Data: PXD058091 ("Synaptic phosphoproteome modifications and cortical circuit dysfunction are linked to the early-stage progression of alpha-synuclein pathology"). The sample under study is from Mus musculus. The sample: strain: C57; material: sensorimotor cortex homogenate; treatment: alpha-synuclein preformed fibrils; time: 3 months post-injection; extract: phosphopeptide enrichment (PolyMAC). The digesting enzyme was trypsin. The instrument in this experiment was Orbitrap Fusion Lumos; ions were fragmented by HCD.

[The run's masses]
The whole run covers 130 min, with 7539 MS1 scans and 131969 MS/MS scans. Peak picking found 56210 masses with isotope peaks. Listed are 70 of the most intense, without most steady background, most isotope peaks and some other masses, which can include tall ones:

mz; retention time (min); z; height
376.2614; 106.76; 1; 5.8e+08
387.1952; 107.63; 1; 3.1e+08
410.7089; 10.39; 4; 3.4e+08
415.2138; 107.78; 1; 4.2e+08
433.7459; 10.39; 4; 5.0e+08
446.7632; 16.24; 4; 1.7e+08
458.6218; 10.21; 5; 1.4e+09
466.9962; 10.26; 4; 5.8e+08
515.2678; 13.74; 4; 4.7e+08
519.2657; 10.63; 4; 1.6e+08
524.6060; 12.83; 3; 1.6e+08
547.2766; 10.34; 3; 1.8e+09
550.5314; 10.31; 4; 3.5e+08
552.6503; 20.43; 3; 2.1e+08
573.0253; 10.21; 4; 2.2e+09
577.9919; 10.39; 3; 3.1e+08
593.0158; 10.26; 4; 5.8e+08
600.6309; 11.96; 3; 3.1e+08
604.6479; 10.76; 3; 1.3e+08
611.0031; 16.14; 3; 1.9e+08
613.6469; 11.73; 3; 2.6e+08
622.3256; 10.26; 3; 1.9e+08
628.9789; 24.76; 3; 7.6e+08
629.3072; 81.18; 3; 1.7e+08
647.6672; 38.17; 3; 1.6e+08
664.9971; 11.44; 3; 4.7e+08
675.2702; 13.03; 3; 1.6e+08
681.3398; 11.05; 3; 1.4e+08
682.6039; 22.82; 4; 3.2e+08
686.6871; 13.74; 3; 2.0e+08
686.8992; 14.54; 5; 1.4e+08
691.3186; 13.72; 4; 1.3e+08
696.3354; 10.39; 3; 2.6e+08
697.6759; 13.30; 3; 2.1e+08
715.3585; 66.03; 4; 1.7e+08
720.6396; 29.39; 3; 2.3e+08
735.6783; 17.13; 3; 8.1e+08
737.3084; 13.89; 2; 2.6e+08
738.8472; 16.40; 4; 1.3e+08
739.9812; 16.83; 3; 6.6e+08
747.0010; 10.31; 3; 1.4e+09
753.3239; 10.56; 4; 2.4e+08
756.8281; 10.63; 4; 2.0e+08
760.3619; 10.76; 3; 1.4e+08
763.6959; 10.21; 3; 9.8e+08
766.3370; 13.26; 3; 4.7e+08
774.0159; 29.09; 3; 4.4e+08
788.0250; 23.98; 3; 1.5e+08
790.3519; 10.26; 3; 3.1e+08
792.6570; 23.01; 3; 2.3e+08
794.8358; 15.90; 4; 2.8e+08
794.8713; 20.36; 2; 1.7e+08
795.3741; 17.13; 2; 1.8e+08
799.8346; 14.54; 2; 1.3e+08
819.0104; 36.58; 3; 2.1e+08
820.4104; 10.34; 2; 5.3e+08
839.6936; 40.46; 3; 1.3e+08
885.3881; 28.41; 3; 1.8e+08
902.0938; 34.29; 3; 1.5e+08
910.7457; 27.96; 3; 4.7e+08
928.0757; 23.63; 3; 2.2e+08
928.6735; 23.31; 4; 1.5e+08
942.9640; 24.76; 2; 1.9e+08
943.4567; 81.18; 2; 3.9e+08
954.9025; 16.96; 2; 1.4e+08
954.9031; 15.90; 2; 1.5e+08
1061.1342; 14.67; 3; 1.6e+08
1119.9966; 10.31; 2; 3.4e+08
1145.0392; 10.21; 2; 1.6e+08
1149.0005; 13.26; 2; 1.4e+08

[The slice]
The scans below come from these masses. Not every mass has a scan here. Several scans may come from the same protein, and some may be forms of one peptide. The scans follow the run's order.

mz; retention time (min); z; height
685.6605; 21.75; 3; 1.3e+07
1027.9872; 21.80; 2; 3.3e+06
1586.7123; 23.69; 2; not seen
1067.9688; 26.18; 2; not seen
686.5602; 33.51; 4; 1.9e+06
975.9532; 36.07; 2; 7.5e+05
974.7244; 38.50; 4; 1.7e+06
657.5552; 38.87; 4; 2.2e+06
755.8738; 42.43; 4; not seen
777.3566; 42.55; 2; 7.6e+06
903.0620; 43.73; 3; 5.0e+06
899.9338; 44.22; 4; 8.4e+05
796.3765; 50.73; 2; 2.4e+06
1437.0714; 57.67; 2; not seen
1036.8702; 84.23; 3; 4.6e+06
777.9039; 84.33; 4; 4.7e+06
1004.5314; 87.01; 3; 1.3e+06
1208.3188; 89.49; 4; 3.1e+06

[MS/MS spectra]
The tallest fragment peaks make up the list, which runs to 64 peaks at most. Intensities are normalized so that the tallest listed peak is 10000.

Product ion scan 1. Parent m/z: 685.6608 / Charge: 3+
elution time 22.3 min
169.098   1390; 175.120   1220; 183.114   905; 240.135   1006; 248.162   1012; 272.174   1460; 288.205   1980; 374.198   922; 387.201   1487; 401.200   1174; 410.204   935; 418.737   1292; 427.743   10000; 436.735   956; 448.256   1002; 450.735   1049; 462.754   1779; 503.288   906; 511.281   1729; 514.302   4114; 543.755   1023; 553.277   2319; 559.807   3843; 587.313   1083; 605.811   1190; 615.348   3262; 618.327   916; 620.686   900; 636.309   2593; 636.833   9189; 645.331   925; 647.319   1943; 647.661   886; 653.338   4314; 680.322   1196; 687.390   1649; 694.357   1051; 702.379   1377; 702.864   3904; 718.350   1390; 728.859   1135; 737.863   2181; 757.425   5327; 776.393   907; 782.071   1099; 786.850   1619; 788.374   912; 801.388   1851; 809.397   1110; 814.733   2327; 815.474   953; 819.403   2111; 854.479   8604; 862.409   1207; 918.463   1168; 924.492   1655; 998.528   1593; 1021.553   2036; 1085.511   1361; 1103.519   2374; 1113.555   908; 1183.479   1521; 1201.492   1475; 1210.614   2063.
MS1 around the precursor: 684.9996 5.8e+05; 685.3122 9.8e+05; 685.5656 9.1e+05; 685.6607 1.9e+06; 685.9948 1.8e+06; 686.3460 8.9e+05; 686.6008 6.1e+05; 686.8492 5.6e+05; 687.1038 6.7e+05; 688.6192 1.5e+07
Match: GNKSPS[Phospho]PPPDGSPAATPEIR (confidence 90%); GNKS[Phospho]PSPPPDGSPAATPEIR (confidence 10%)
Annotated peaks (best match): 169.098 [int(PA)]; 175.120 [y1]; 240.135 [int(PAA)]; 272.174 [a3]; 288.205 [y2]; 374.198 [b8-H3PO4²⁺]; 387.201 [b4]; 418.737 [y8-H2O²⁺]; 427.743 [y8²⁺]; 514.302 [y4]; 553.277 [b6-H3PO4]; 605.811 [y12²⁺]; 615.348 [y5]; 636.309 [b14-H3PO4²⁺]; 645.331 [y13-H2O²⁺]; 694.357 [y14-NH3²⁺]; 702.864 [y14²⁺]; 757.425 [y7]; 854.479 [y8]; 924.492 [y9-NH3]; 998.528 [y10]; 1103.519 [b12-H3PO4]; 1113.555 [y11]; 1183.479 [b12-H2O]; 1201.492 [b12]; 1210.614 [y12]

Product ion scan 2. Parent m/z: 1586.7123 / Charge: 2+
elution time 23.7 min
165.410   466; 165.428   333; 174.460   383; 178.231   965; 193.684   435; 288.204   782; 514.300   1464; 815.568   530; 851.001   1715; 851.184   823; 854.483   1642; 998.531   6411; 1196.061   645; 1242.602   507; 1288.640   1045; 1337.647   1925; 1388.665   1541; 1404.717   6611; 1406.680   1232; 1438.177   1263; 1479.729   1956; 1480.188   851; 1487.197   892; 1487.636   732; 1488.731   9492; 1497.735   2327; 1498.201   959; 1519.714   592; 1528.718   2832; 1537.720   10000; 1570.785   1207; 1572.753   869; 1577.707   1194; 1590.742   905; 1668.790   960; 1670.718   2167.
Compared with scan 1, the neutral mass is about 1117.45 Da heavier. Shared peaks include scan 1's y2, y4, y8 and y10.
Match: AQPSDNAPEKGNKS[Phospho]PS[Phospho]PPPDGSPAATPEIR (confidence 90%)
Annotated peaks: 288.204 [y2]; 514.300 [y4]; 854.483 [y8]; 998.531 [y10]; 1337.647 [b13]; 1404.717 [y14]; 1406.680 [b14-H3PO4]; 1438.177 [y28-H3PO4²⁺]; 1537.720 [precursor-H3PO4²⁺]; 1570.785 [y16-H3PO4]; 1577.707 [precursor-H2O²⁺]; 1670.718 [b16-H3PO4]

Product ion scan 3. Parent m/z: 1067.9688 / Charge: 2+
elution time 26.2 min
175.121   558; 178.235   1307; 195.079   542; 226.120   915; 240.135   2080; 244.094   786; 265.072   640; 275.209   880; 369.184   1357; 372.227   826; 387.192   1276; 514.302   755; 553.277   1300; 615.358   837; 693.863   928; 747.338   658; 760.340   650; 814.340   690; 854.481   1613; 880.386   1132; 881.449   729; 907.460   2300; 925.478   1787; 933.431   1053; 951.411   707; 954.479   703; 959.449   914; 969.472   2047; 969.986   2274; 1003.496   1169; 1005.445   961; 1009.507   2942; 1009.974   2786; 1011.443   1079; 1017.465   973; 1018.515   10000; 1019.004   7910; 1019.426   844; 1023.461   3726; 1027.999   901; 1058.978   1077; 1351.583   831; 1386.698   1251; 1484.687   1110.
Against scan 1, the neutral mass is about 79.96 Da heavier. The peaks in common include that scan's y1, y4, y5 and y8.
Match: GNKS[Phospho]PSPPPDGS[Phospho]PAATPEIR (confidence 70%); GNKSPS[Phospho]PPPDGS[Phospho]PAATPEIR (confidence 20%)
Annotated peaks (best match): 175.121 [y1]; 514.302 [y4]; 553.277 [b6-H3PO4]; 615.358 [y5]; 693.863 [y14-H3PO4²⁺]; 854.481 [y8]; 1058.978 [precursor-H2O²⁺]; 1351.583 [b14-H3PO4]; 1386.698 [y14-H3PO4]; 1484.687 [y14]

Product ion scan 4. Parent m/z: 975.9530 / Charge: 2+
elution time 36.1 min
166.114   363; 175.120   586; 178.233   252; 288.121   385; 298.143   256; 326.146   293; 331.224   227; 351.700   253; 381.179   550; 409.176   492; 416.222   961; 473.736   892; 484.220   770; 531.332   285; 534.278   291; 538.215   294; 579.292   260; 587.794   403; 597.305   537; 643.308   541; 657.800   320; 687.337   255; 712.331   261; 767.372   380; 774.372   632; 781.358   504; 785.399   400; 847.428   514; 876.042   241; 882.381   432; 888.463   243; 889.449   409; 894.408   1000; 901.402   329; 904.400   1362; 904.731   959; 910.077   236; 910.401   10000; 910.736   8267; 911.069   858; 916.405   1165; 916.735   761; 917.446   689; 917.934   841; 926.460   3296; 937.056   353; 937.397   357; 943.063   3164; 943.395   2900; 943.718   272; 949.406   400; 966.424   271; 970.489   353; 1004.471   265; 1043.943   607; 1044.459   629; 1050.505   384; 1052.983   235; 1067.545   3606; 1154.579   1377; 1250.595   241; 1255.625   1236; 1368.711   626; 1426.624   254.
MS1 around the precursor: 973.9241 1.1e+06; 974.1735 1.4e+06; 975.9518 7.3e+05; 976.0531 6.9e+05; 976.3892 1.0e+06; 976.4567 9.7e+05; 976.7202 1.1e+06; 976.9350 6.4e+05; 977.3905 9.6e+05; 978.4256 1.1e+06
Match: S[Phospho]ASQGALTSPPVSFNNHR as its M+1 isotope (confidence 50%); SAS[Phospho]QGALTSPPVSFNNHR as its M+1 isotope (confidence 40%)
Annotated peaks (best match): 175.120 [y1]; 484.220 [b6-H3PO4]; 534.278 [y9²⁺]; 597.305 [b7-H3PO4]; 687.337 [y5]; 774.372 [y6]; 847.428 [y16-H2O²⁺]; 926.460 [precursor-H3PO4²⁺]; 970.489 [y8]; 1067.545 [y9]; 1154.579 [y10]; 1255.625 [y11]; 1368.711 [y12]

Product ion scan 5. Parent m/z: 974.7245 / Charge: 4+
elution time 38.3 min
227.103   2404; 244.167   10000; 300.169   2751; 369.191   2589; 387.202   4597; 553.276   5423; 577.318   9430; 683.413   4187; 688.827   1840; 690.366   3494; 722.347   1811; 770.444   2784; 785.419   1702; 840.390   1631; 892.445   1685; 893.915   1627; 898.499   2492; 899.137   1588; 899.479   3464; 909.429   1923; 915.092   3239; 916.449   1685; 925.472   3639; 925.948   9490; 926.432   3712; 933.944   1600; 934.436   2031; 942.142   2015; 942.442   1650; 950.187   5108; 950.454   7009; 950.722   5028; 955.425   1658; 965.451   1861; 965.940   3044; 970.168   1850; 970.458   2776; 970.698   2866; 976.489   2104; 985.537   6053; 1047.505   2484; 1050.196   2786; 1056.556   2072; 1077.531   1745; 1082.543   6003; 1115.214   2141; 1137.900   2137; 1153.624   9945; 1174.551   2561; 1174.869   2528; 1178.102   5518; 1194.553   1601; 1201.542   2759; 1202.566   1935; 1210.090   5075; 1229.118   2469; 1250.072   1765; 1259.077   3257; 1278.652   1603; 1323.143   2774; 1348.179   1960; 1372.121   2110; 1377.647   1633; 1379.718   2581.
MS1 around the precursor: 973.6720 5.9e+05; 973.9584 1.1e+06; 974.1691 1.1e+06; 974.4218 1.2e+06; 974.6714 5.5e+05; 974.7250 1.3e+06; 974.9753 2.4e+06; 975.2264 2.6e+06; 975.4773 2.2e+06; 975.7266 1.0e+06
Match: GNKSPS[Phospho]PPPDGSPAATPEIRVN[Deamidated]HEPEPASGASPGATIPK (confidence 90%)
Annotated peaks: 227.103 [int(PE)]; 244.167 [y2]; 300.169 [b3]; 369.191 [b4-H2O]; 387.202 [b4]; 553.276 [b6-H3PO4]; 577.318 [y13²⁺]; 683.413 [y7]; 690.366 [y15²⁺]; 722.347 [b16-H3PO4²⁺]; 770.444 [y8]; 898.499 [y10]; 899.137 [y27³⁺]; 915.092 [b26³⁺]; 970.458 [precursor-NH3⁴⁺]; 985.537 [y11]; 1050.196 [y32³⁺]; 1056.556 [y12]; 1082.543 [y33³⁺]; 1153.624 [y13]; 1178.102 [y23²⁺]; 1194.553 [b23²⁺]; 1210.090 [b24-H3PO4²⁺]; 1250.072 [b24-H2O²⁺]; 1259.077 [b24²⁺]; 1323.143 [b26-H3PO4²⁺]; 1348.179 [y27²⁺]; 1372.121 [b26²⁺]; 1379.718 [y15]

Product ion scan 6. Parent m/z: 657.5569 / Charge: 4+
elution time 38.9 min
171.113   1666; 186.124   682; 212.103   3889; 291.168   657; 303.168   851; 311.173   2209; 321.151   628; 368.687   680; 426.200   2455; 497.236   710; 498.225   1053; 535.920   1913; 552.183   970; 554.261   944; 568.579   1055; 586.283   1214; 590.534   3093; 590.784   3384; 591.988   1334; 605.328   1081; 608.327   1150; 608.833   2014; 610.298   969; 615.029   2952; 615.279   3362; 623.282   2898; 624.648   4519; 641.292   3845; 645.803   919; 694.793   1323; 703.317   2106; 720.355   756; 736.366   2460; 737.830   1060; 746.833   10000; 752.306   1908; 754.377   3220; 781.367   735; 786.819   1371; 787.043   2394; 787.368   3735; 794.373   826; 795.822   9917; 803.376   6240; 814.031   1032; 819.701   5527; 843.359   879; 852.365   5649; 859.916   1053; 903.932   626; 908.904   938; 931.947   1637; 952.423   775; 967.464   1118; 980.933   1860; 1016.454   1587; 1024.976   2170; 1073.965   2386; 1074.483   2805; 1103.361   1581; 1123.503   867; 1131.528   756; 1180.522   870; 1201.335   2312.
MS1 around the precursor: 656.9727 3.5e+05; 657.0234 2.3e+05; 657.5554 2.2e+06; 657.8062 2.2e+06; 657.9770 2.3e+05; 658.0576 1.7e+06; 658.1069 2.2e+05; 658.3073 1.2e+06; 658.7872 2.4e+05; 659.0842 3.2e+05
Match: AVPNVDAGSIISDTERS[Phospho]DDGKESGK (confidence 70%); AVPNVDAGSIISDT[Phospho]ERSDDGKESGK (confidence 30%)
Annotated peaks (best match): 171.113 [b2]; 186.124 [y2-H2O]; 212.103 [int(PN)]; 291.168 [y3]; 303.168 [y6²⁺]; 311.173 [int(VPN)]; 426.200 [int(PNVD)]; 497.236 [int(PNVDA)]; 554.261 [int(PNVDAG)]; 568.579 [y15³⁺]; 605.328 [y6]; 615.029 [y23⁴⁺]; 615.279 [y23⁴⁺ 13C]; 645.803 [y12-H3PO4²⁺]; 694.793 [y12²⁺]; 720.355 [y7]; 746.833 [y14-H3PO4²⁺]; 752.306 [y13²⁺]; 786.819 [y14-H2O²⁺]; 794.373 [b9-NH3]; 795.822 [y14²⁺]; 803.376 [y15-H3PO4²⁺]; 819.701 [y23³⁺]; 843.359 [y15-H2O²⁺]; 852.365 [y15²⁺]; 859.916 [y16-H3PO4²⁺]; 908.904 [y16²⁺]; 931.947 [y18-H3PO4²⁺]; 952.423 [y17²⁺]; 967.464 [y19-H3PO4²⁺]; 980.933 [y18²⁺]; 1016.454 [y19²⁺]; 1024.976 [y20-H3PO4²⁺]; 1073.965 [y20²⁺]; 1123.503 [y21²⁺]; 1131.528 [y22-H3PO4²⁺]; 1180.522 [y22²⁺]

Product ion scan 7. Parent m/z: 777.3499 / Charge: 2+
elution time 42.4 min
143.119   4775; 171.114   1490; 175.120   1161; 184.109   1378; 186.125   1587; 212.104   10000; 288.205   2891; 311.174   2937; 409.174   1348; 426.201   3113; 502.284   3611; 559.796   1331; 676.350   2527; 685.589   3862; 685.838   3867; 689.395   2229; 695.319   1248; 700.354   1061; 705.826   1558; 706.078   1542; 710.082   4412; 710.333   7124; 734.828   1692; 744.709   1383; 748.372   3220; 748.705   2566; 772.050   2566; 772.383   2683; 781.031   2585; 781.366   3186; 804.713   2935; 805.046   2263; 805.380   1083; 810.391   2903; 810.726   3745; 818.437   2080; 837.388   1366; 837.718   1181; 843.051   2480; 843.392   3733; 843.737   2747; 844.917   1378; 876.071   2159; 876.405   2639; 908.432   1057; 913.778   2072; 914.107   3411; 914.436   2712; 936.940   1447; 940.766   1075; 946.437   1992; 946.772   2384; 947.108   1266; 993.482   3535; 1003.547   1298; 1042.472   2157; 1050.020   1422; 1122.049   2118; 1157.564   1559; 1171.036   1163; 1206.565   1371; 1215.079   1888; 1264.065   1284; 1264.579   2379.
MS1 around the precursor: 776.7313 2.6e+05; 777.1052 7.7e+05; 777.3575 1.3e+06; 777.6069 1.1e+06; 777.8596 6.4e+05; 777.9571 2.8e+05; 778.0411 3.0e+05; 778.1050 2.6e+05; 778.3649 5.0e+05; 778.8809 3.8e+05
Match: unassigned

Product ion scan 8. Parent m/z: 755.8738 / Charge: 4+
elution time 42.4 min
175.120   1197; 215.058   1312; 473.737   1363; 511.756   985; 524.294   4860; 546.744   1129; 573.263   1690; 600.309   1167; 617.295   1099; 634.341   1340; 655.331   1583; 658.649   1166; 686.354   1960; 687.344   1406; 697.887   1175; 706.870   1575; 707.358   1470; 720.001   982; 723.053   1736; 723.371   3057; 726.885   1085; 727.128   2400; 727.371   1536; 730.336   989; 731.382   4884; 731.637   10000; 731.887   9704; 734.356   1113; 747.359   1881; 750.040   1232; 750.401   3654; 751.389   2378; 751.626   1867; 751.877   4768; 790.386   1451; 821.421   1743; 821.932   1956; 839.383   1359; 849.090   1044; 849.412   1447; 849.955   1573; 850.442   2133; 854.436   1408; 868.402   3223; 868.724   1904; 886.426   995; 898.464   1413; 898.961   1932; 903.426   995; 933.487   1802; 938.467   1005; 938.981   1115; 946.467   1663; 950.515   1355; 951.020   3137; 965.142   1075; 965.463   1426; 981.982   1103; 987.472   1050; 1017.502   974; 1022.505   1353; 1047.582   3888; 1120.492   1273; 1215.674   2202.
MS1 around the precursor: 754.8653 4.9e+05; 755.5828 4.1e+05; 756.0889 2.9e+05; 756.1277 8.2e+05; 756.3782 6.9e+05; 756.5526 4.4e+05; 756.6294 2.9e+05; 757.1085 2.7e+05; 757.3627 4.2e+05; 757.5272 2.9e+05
Match: KS[Phospho]QESLTEHPSEMLKPAPSISSISQTK (confidence 40%); KSQES[Phospho]LTEHPSEMLKPAPSISSISQTK (confidence 35%); KSQESLT[Phospho]EHPSEMLKPAPSISSISQTK (confidence 10%)
Annotated peaks (best match): 511.756 [b9-H3PO4²⁺]; 524.294 [y10²⁺]; 634.341 [y18³⁺]; 655.331 [b6-H3PO4]; 658.649 [b17³⁺]; 720.001 [b19³⁺]; 723.053 [y20³⁺]; 731.382 [precursor-H3PO4⁴⁺]; 731.637 [precursor-H3PO4⁴⁺ 13C]; 731.887 [precursor-H3PO4⁴⁺ 13C2]; 750.401 [y7]; 751.389 [precursor-H2O⁴⁺]; 751.626 [precursor-NH3⁴⁺]; 751.877 [precursor-NH3⁴⁺ 13C]; 790.386 [b14-H3PO4²⁺]; 839.383 [b14²⁺]; 849.955 [y16-H2O²⁺]; 850.442 [y16-NH3²⁺]; 854.436 [b15-H3PO4²⁺]; 903.426 [b15²⁺]; 933.487 [y9-NH3]; 938.467 [b17-H3PO4²⁺]; 950.515 [y9]; 951.020 [y18²⁺]; 987.472 [b17²⁺]; 1022.505 [b9-H3PO4]; 1047.582 [y10]; 1120.492 [b9]; 1215.674 [y12]

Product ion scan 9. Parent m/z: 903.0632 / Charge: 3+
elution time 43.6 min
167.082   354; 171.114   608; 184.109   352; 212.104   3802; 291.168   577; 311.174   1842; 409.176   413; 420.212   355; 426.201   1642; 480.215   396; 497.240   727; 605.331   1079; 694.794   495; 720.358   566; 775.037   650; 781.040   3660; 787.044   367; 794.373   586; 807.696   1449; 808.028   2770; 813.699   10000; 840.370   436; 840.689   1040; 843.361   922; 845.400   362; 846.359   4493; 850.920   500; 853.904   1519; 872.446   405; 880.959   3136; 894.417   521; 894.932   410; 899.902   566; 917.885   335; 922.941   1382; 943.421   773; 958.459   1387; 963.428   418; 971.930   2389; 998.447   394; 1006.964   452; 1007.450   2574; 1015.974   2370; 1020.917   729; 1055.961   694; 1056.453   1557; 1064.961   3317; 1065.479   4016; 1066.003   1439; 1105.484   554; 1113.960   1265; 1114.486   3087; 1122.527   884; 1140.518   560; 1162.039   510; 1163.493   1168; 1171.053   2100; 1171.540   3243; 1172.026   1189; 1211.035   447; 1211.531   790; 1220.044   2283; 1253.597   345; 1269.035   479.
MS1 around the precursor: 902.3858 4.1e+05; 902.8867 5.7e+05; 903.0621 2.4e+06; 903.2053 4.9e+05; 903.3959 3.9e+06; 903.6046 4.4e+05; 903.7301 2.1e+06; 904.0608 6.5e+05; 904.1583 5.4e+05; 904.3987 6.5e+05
Match: AVPNVDAGSIIS[Phospho]DTERS[Phospho]DDGKESGK (confidence 70%); AVPNVDAGSIIS[Phospho]DT[Phospho]ERSDDGKESGK (confidence 25%)
Annotated peaks (best match): 171.114 [b2]; 291.168 [y3]; 311.174 [int(VPN)]; 420.212 [y4]; 426.201 [int(PNVD)]; 497.240 [int(PNVDA)]; 605.331 [y6]; 694.794 [y12²⁺]; 720.358 [y7]; 794.373 [b9-NH3]; 843.361 [y15-H3PO4²⁺]; 846.359 [y23³⁺]; 899.902 [y16-H3PO4²⁺]; 943.421 [y17-H3PO4²⁺]; 971.930 [y18-H3PO4²⁺]; 1007.450 [y19-H3PO4²⁺]; 1020.917 [y18²⁺]; 1064.961 [y20-H3PO4²⁺]; 1113.960 [y20²⁺]; 1163.493 [y21²⁺]; 1220.044 [y23-H3PO4²⁺]; 1269.035 [y23²⁺]

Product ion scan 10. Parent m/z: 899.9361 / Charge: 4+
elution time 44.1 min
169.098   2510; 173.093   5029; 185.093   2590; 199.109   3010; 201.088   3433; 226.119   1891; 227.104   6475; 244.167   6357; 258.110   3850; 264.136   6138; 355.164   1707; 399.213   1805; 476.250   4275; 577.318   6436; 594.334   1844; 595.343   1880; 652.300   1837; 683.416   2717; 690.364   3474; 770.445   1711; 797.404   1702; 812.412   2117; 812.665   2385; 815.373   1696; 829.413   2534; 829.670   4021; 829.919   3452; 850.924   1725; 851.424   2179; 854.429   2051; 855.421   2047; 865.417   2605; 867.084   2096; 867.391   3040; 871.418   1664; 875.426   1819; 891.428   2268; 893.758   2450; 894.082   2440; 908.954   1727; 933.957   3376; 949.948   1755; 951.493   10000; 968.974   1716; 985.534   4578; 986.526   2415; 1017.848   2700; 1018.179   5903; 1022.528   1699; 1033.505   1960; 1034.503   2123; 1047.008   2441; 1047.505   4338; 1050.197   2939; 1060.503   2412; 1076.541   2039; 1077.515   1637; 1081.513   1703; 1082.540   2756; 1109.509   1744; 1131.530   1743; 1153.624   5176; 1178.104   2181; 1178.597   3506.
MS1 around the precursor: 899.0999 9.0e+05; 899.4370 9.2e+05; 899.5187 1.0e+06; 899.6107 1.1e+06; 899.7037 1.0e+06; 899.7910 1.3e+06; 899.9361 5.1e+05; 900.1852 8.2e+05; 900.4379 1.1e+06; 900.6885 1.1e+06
Against scan 5, the neutral mass is about 299.15 Da lighter. Shared peaks include scan 5's y2, y7, y8, y11, y13, y13²⁺, y15²⁺ and y23²⁺. Shifted by that mass, divided by the ion's charge: scan 5's b24²⁺ to 1109.509 (b21²⁺ here), b26³⁺ to 815.373 (b23³⁺ here).
Match: SPSPPPDGS[Phospho]PAATPEIRVN[Deamidated]HEPEPASGASPGATIPK (confidence 55%)
Annotated peaks: 185.093 [b2]; 226.119 [int(PGA)]; 244.167 [y2]; 476.250 [int(PSPPP)]; 577.318 [y13²⁺]; 683.416 [y7]; 690.364 [y15²⁺]; 770.445 [y8]; 815.373 [b23³⁺]; 875.426 [precursor-H3PO4⁴⁺]; 985.534 [y11]; 1060.503 [b21-H3PO4²⁺]; 1109.509 [b21²⁺]; 1153.624 [y13]; 1178.104 [y23²⁺]; 1178.597 [y23²⁺ 13C]

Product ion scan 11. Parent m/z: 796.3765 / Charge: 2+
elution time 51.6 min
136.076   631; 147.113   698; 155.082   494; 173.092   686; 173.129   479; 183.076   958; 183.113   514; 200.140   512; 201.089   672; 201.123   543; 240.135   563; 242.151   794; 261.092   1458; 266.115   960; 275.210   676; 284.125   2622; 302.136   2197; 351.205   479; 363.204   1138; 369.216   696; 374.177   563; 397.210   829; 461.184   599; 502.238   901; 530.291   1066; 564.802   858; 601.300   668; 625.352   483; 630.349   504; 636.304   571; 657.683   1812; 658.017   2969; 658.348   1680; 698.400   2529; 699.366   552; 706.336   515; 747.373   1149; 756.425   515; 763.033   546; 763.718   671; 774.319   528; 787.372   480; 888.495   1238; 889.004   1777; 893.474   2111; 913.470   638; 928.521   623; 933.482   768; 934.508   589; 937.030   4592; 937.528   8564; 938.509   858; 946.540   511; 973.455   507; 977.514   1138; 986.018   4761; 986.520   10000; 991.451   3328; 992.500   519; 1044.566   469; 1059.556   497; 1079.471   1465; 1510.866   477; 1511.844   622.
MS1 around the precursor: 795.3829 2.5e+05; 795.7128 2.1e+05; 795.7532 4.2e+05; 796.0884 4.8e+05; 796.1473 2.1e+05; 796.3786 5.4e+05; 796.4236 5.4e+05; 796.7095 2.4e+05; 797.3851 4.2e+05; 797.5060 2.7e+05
Match: MEIQVPPS[Phospho]PTDVAK (confidence 90%)
Annotated peaks: 147.113 [y1]; 200.140 [y2-H2O]; 201.123 [y2-NH3]; 261.092 [b2]; 374.177 [b3]; 502.238 [b4]; 601.300 [b5]; 630.349 [y6]; 699.366 [y7-H3PO4]; 787.372 [precursor-H2O²⁺]; 893.474 [y9-H3PO4]; 973.455 [y9-H2O]; 991.451 [y9]

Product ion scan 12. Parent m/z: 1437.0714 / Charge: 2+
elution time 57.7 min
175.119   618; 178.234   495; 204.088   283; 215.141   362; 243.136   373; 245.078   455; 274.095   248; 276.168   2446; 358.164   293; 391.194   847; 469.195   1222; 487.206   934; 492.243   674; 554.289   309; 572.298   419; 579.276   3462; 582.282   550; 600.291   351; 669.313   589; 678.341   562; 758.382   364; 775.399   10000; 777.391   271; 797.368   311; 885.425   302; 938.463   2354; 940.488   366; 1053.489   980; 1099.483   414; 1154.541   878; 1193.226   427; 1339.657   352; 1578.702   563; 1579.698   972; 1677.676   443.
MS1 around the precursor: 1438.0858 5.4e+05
Match: EIEDLSQSQS[Phospho]PES[Phospho]ETDYPVSTDTR (confidence 65%); EIEDLSQS[Phospho]QSPES[Phospho]ETDYPVSTDTR (confidence 15%); EIEDLS[Phospho]QSQSPES[Phospho]ETDYPVSTDTR (confidence 10%)
Annotated peaks (best match): 175.119 [y1]; 215.141 [a2]; 243.136 [b2]; 245.078 [int(ED)]; 276.168 [y2]; 358.164 [int(IED)]; 391.194 [y3]; 469.195 [b4-H2O]; 487.206 [b4]; 492.243 [y4]; 572.298 [a5]; 579.276 [y5]; 582.282 [b5-H2O]; 600.291 [b5]; 669.313 [b6-H2O]; 678.341 [y6]; 775.399 [y7]; 797.368 [b7-H2O]; 938.463 [y8]; 1053.489 [y9]; 1154.541 [y10]; 1578.702 [y14-H3PO4]; 1579.698 [y14-H3PO4 13C]

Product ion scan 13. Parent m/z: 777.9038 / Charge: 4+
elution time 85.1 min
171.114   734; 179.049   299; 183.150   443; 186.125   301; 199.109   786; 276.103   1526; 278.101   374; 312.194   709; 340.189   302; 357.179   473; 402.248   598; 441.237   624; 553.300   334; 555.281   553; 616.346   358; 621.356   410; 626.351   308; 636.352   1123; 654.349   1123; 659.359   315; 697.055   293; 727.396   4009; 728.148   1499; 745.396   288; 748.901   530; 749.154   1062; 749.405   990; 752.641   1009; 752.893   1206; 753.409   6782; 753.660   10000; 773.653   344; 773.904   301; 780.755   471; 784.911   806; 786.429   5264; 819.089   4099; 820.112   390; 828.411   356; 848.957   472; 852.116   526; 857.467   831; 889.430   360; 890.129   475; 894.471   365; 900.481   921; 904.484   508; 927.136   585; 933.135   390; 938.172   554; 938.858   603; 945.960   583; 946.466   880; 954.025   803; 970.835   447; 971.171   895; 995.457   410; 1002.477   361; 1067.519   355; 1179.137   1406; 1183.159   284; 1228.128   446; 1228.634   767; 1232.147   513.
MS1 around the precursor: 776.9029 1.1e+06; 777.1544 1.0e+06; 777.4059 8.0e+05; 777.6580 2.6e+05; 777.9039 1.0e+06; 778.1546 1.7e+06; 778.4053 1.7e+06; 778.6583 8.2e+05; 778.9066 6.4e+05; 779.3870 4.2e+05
Match: TPLENVPGNLS[Phospho]PIKDPDRLLQDVDINR (confidence 90%)
Annotated peaks: 171.114 [a2]; 199.109 [b2]; 312.194 [b3]; 340.189 [int(PLE)]; 357.179 [int(LEN)]; 402.248 [y3]; 441.237 [b4]; 553.300 [int(PLENV)]; 555.281 [b5]; 616.346 [y5]; 621.356 [y10²⁺]; 626.351 [a6]; 636.352 [y16³⁺]; 654.349 [b6]; 727.396 [y12²⁺]; 752.641 [y26⁴⁺]; 752.893 [y26⁴⁺ 13C]; 753.409 [precursor-H3PO4⁴⁺]; 753.660 [precursor-H3PO4⁴⁺ 13C]; 773.653 [precursor-NH3⁴⁺]; 773.904 [precursor-NH3⁴⁺ 13C]; 784.911 [y13²⁺]; 819.089 [y21³⁺]; 828.411 [b15²⁺]; 848.957 [y14²⁺]; 852.116 [y22³⁺]; 890.129 [y23³⁺]; 933.135 [y24³⁺]; 954.025 [y16²⁺]; 970.835 [y25³⁺]; 971.171 [y25³⁺ 13C]; 1179.137 [y21-H3PO4²⁺]; 1228.128 [y21²⁺]; 1228.634 [y21²⁺ 13C]

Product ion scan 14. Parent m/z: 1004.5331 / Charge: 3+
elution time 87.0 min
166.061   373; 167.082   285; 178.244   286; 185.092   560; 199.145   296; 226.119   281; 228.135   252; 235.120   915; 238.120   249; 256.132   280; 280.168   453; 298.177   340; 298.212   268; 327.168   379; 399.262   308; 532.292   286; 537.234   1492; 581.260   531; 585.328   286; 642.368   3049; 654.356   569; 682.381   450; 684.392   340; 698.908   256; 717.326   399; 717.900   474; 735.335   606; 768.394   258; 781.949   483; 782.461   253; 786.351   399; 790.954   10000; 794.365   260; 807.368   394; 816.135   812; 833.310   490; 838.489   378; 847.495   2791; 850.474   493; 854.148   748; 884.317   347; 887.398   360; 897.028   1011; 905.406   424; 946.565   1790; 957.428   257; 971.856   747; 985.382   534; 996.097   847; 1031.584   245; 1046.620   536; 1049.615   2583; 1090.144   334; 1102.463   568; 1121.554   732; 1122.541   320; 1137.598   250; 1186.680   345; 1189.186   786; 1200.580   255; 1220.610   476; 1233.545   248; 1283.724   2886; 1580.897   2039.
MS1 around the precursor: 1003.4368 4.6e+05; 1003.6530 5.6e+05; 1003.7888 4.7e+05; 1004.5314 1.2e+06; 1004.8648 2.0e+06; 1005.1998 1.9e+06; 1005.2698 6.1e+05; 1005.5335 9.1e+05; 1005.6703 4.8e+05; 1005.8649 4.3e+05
Match: [Gln->pyro-Glu]-QEINS[Phospho]PTSTVVVIPSIPHPSLNHGLLAK (confidence 90%)
Annotated peaks: 167.082 [int(PS-H2O)]; 185.092 [int(PS)]; 199.145 [int(VV)]; 228.135 [int(IN)]; 235.120 [int(PH)]; 280.168 [int(IPS-H2O)]; 298.177 [int(IPS)]; 298.212 [int(VVV)]; 399.262 [int(TVVV)]; 532.292 [int(PSIPH)]; 537.234 [b5-H3PO4]; 585.328 [y11-NH3²⁺]; 642.368 [y12²⁺]; 698.908 [y13²⁺]; 735.335 [b7-H3PO4]; 781.949 [y15-H2O²⁺]; 790.954 [y15²⁺]; 833.310 [b7]; 838.489 [y16-H2O²⁺]; 847.495 [y16²⁺]; 897.028 [y17²⁺]; 946.565 [y18²⁺]; 996.097 [y19²⁺]; 1046.620 [y20²⁺]; 1049.615 [y10]; 1090.144 [y21²⁺]; 1121.554 [b11-H3PO4]; 1186.680 [y11]; 1189.186 [y23²⁺]; 1220.610 [b12-H3PO4]; 1283.724 [y12]; 1580.897 [y15]

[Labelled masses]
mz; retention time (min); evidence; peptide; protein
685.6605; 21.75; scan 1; GNKSPS[Phospho]PPPDGSPAATPEIR (site uncertain); Bin1
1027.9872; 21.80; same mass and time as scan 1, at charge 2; GNKSPS[Phospho]PPPDGSPAATPEIR (site uncertain); Bin1
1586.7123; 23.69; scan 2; AQPSDNAPEKGNKS[Phospho]PS[Phospho]PPPDGSPAATPEIR; Bin1
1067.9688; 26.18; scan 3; GNKS[Phospho]PSPPPDGS[Phospho]PAATPEIR (site uncertain); Bin1
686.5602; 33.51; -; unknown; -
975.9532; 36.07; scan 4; S[Phospho]ASQGALTSPPVSFNNHR as its M+1 isotope (site uncertain); Arhgap21
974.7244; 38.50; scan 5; GNKSPS[Phospho]PPPDGSPAATPEIRVN[Deamidated]HEPEPASGASPGATIPK; Bin1
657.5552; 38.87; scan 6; AVPNVDAGSIISDTERS[Phospho]DDGKESGK (site uncertain); Nbea
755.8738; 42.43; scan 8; KS[Phospho]QESLTEHPSEMLKPAPSISSISQTK (site uncertain); Nbea
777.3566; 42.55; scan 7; unknown; -
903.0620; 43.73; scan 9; AVPNVDAGSIIS[Phospho]DTERS[Phospho]DDGKESGK (site uncertain); Nbea
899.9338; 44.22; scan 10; SPSPPPDGS[Phospho]PAATPEIRVN[Deamidated]HEPEPASGASPGATIPK (uncertain); Bin1, if the peptide is right
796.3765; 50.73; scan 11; MEIQVPPS[Phospho]PTDVAK; Arhgap21
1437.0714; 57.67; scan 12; EIEDLSQSQS[Phospho]PES[Phospho]ETDYPVSTDTR (site uncertain); Nbea
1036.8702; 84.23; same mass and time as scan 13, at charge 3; TPLENVPGNLS[Phospho]PIKDPDRLLQDVDINR; Nbea
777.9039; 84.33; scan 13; TPLENVPGNLS[Phospho]PIKDPDRLLQDVDINR; Nbea
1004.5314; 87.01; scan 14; [Gln->pyro-Glu]-QEINS[Phospho]PTSTVVVIPSIPHPSLNHGLLAK; Nbea
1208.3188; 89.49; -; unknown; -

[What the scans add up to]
- Scans 1, 2, 3 and 5: 3 peptides of Myc box-dependent-interacting protein 1 (Bin1, O08539). These scans cover residues 283-331 of its 588 residues. Scan 10 may belong here too.
- Scans 4 and 11: 2 peptides of Rho GTPase-activating protein 21 (Arhgap21, Q6DFV3). These scans cover residues 242-255 and 470-487 of its 1945 residues.
- Scans 6, 8, 9, 12, 13 and 14: 5 peptides of Neurobeachin (Nbea, Q9EPN1). These scans cover residues 992-1015, 1241-1265, 1509-1535, 1592-1619 and 1703-1729 of its 2936 residues.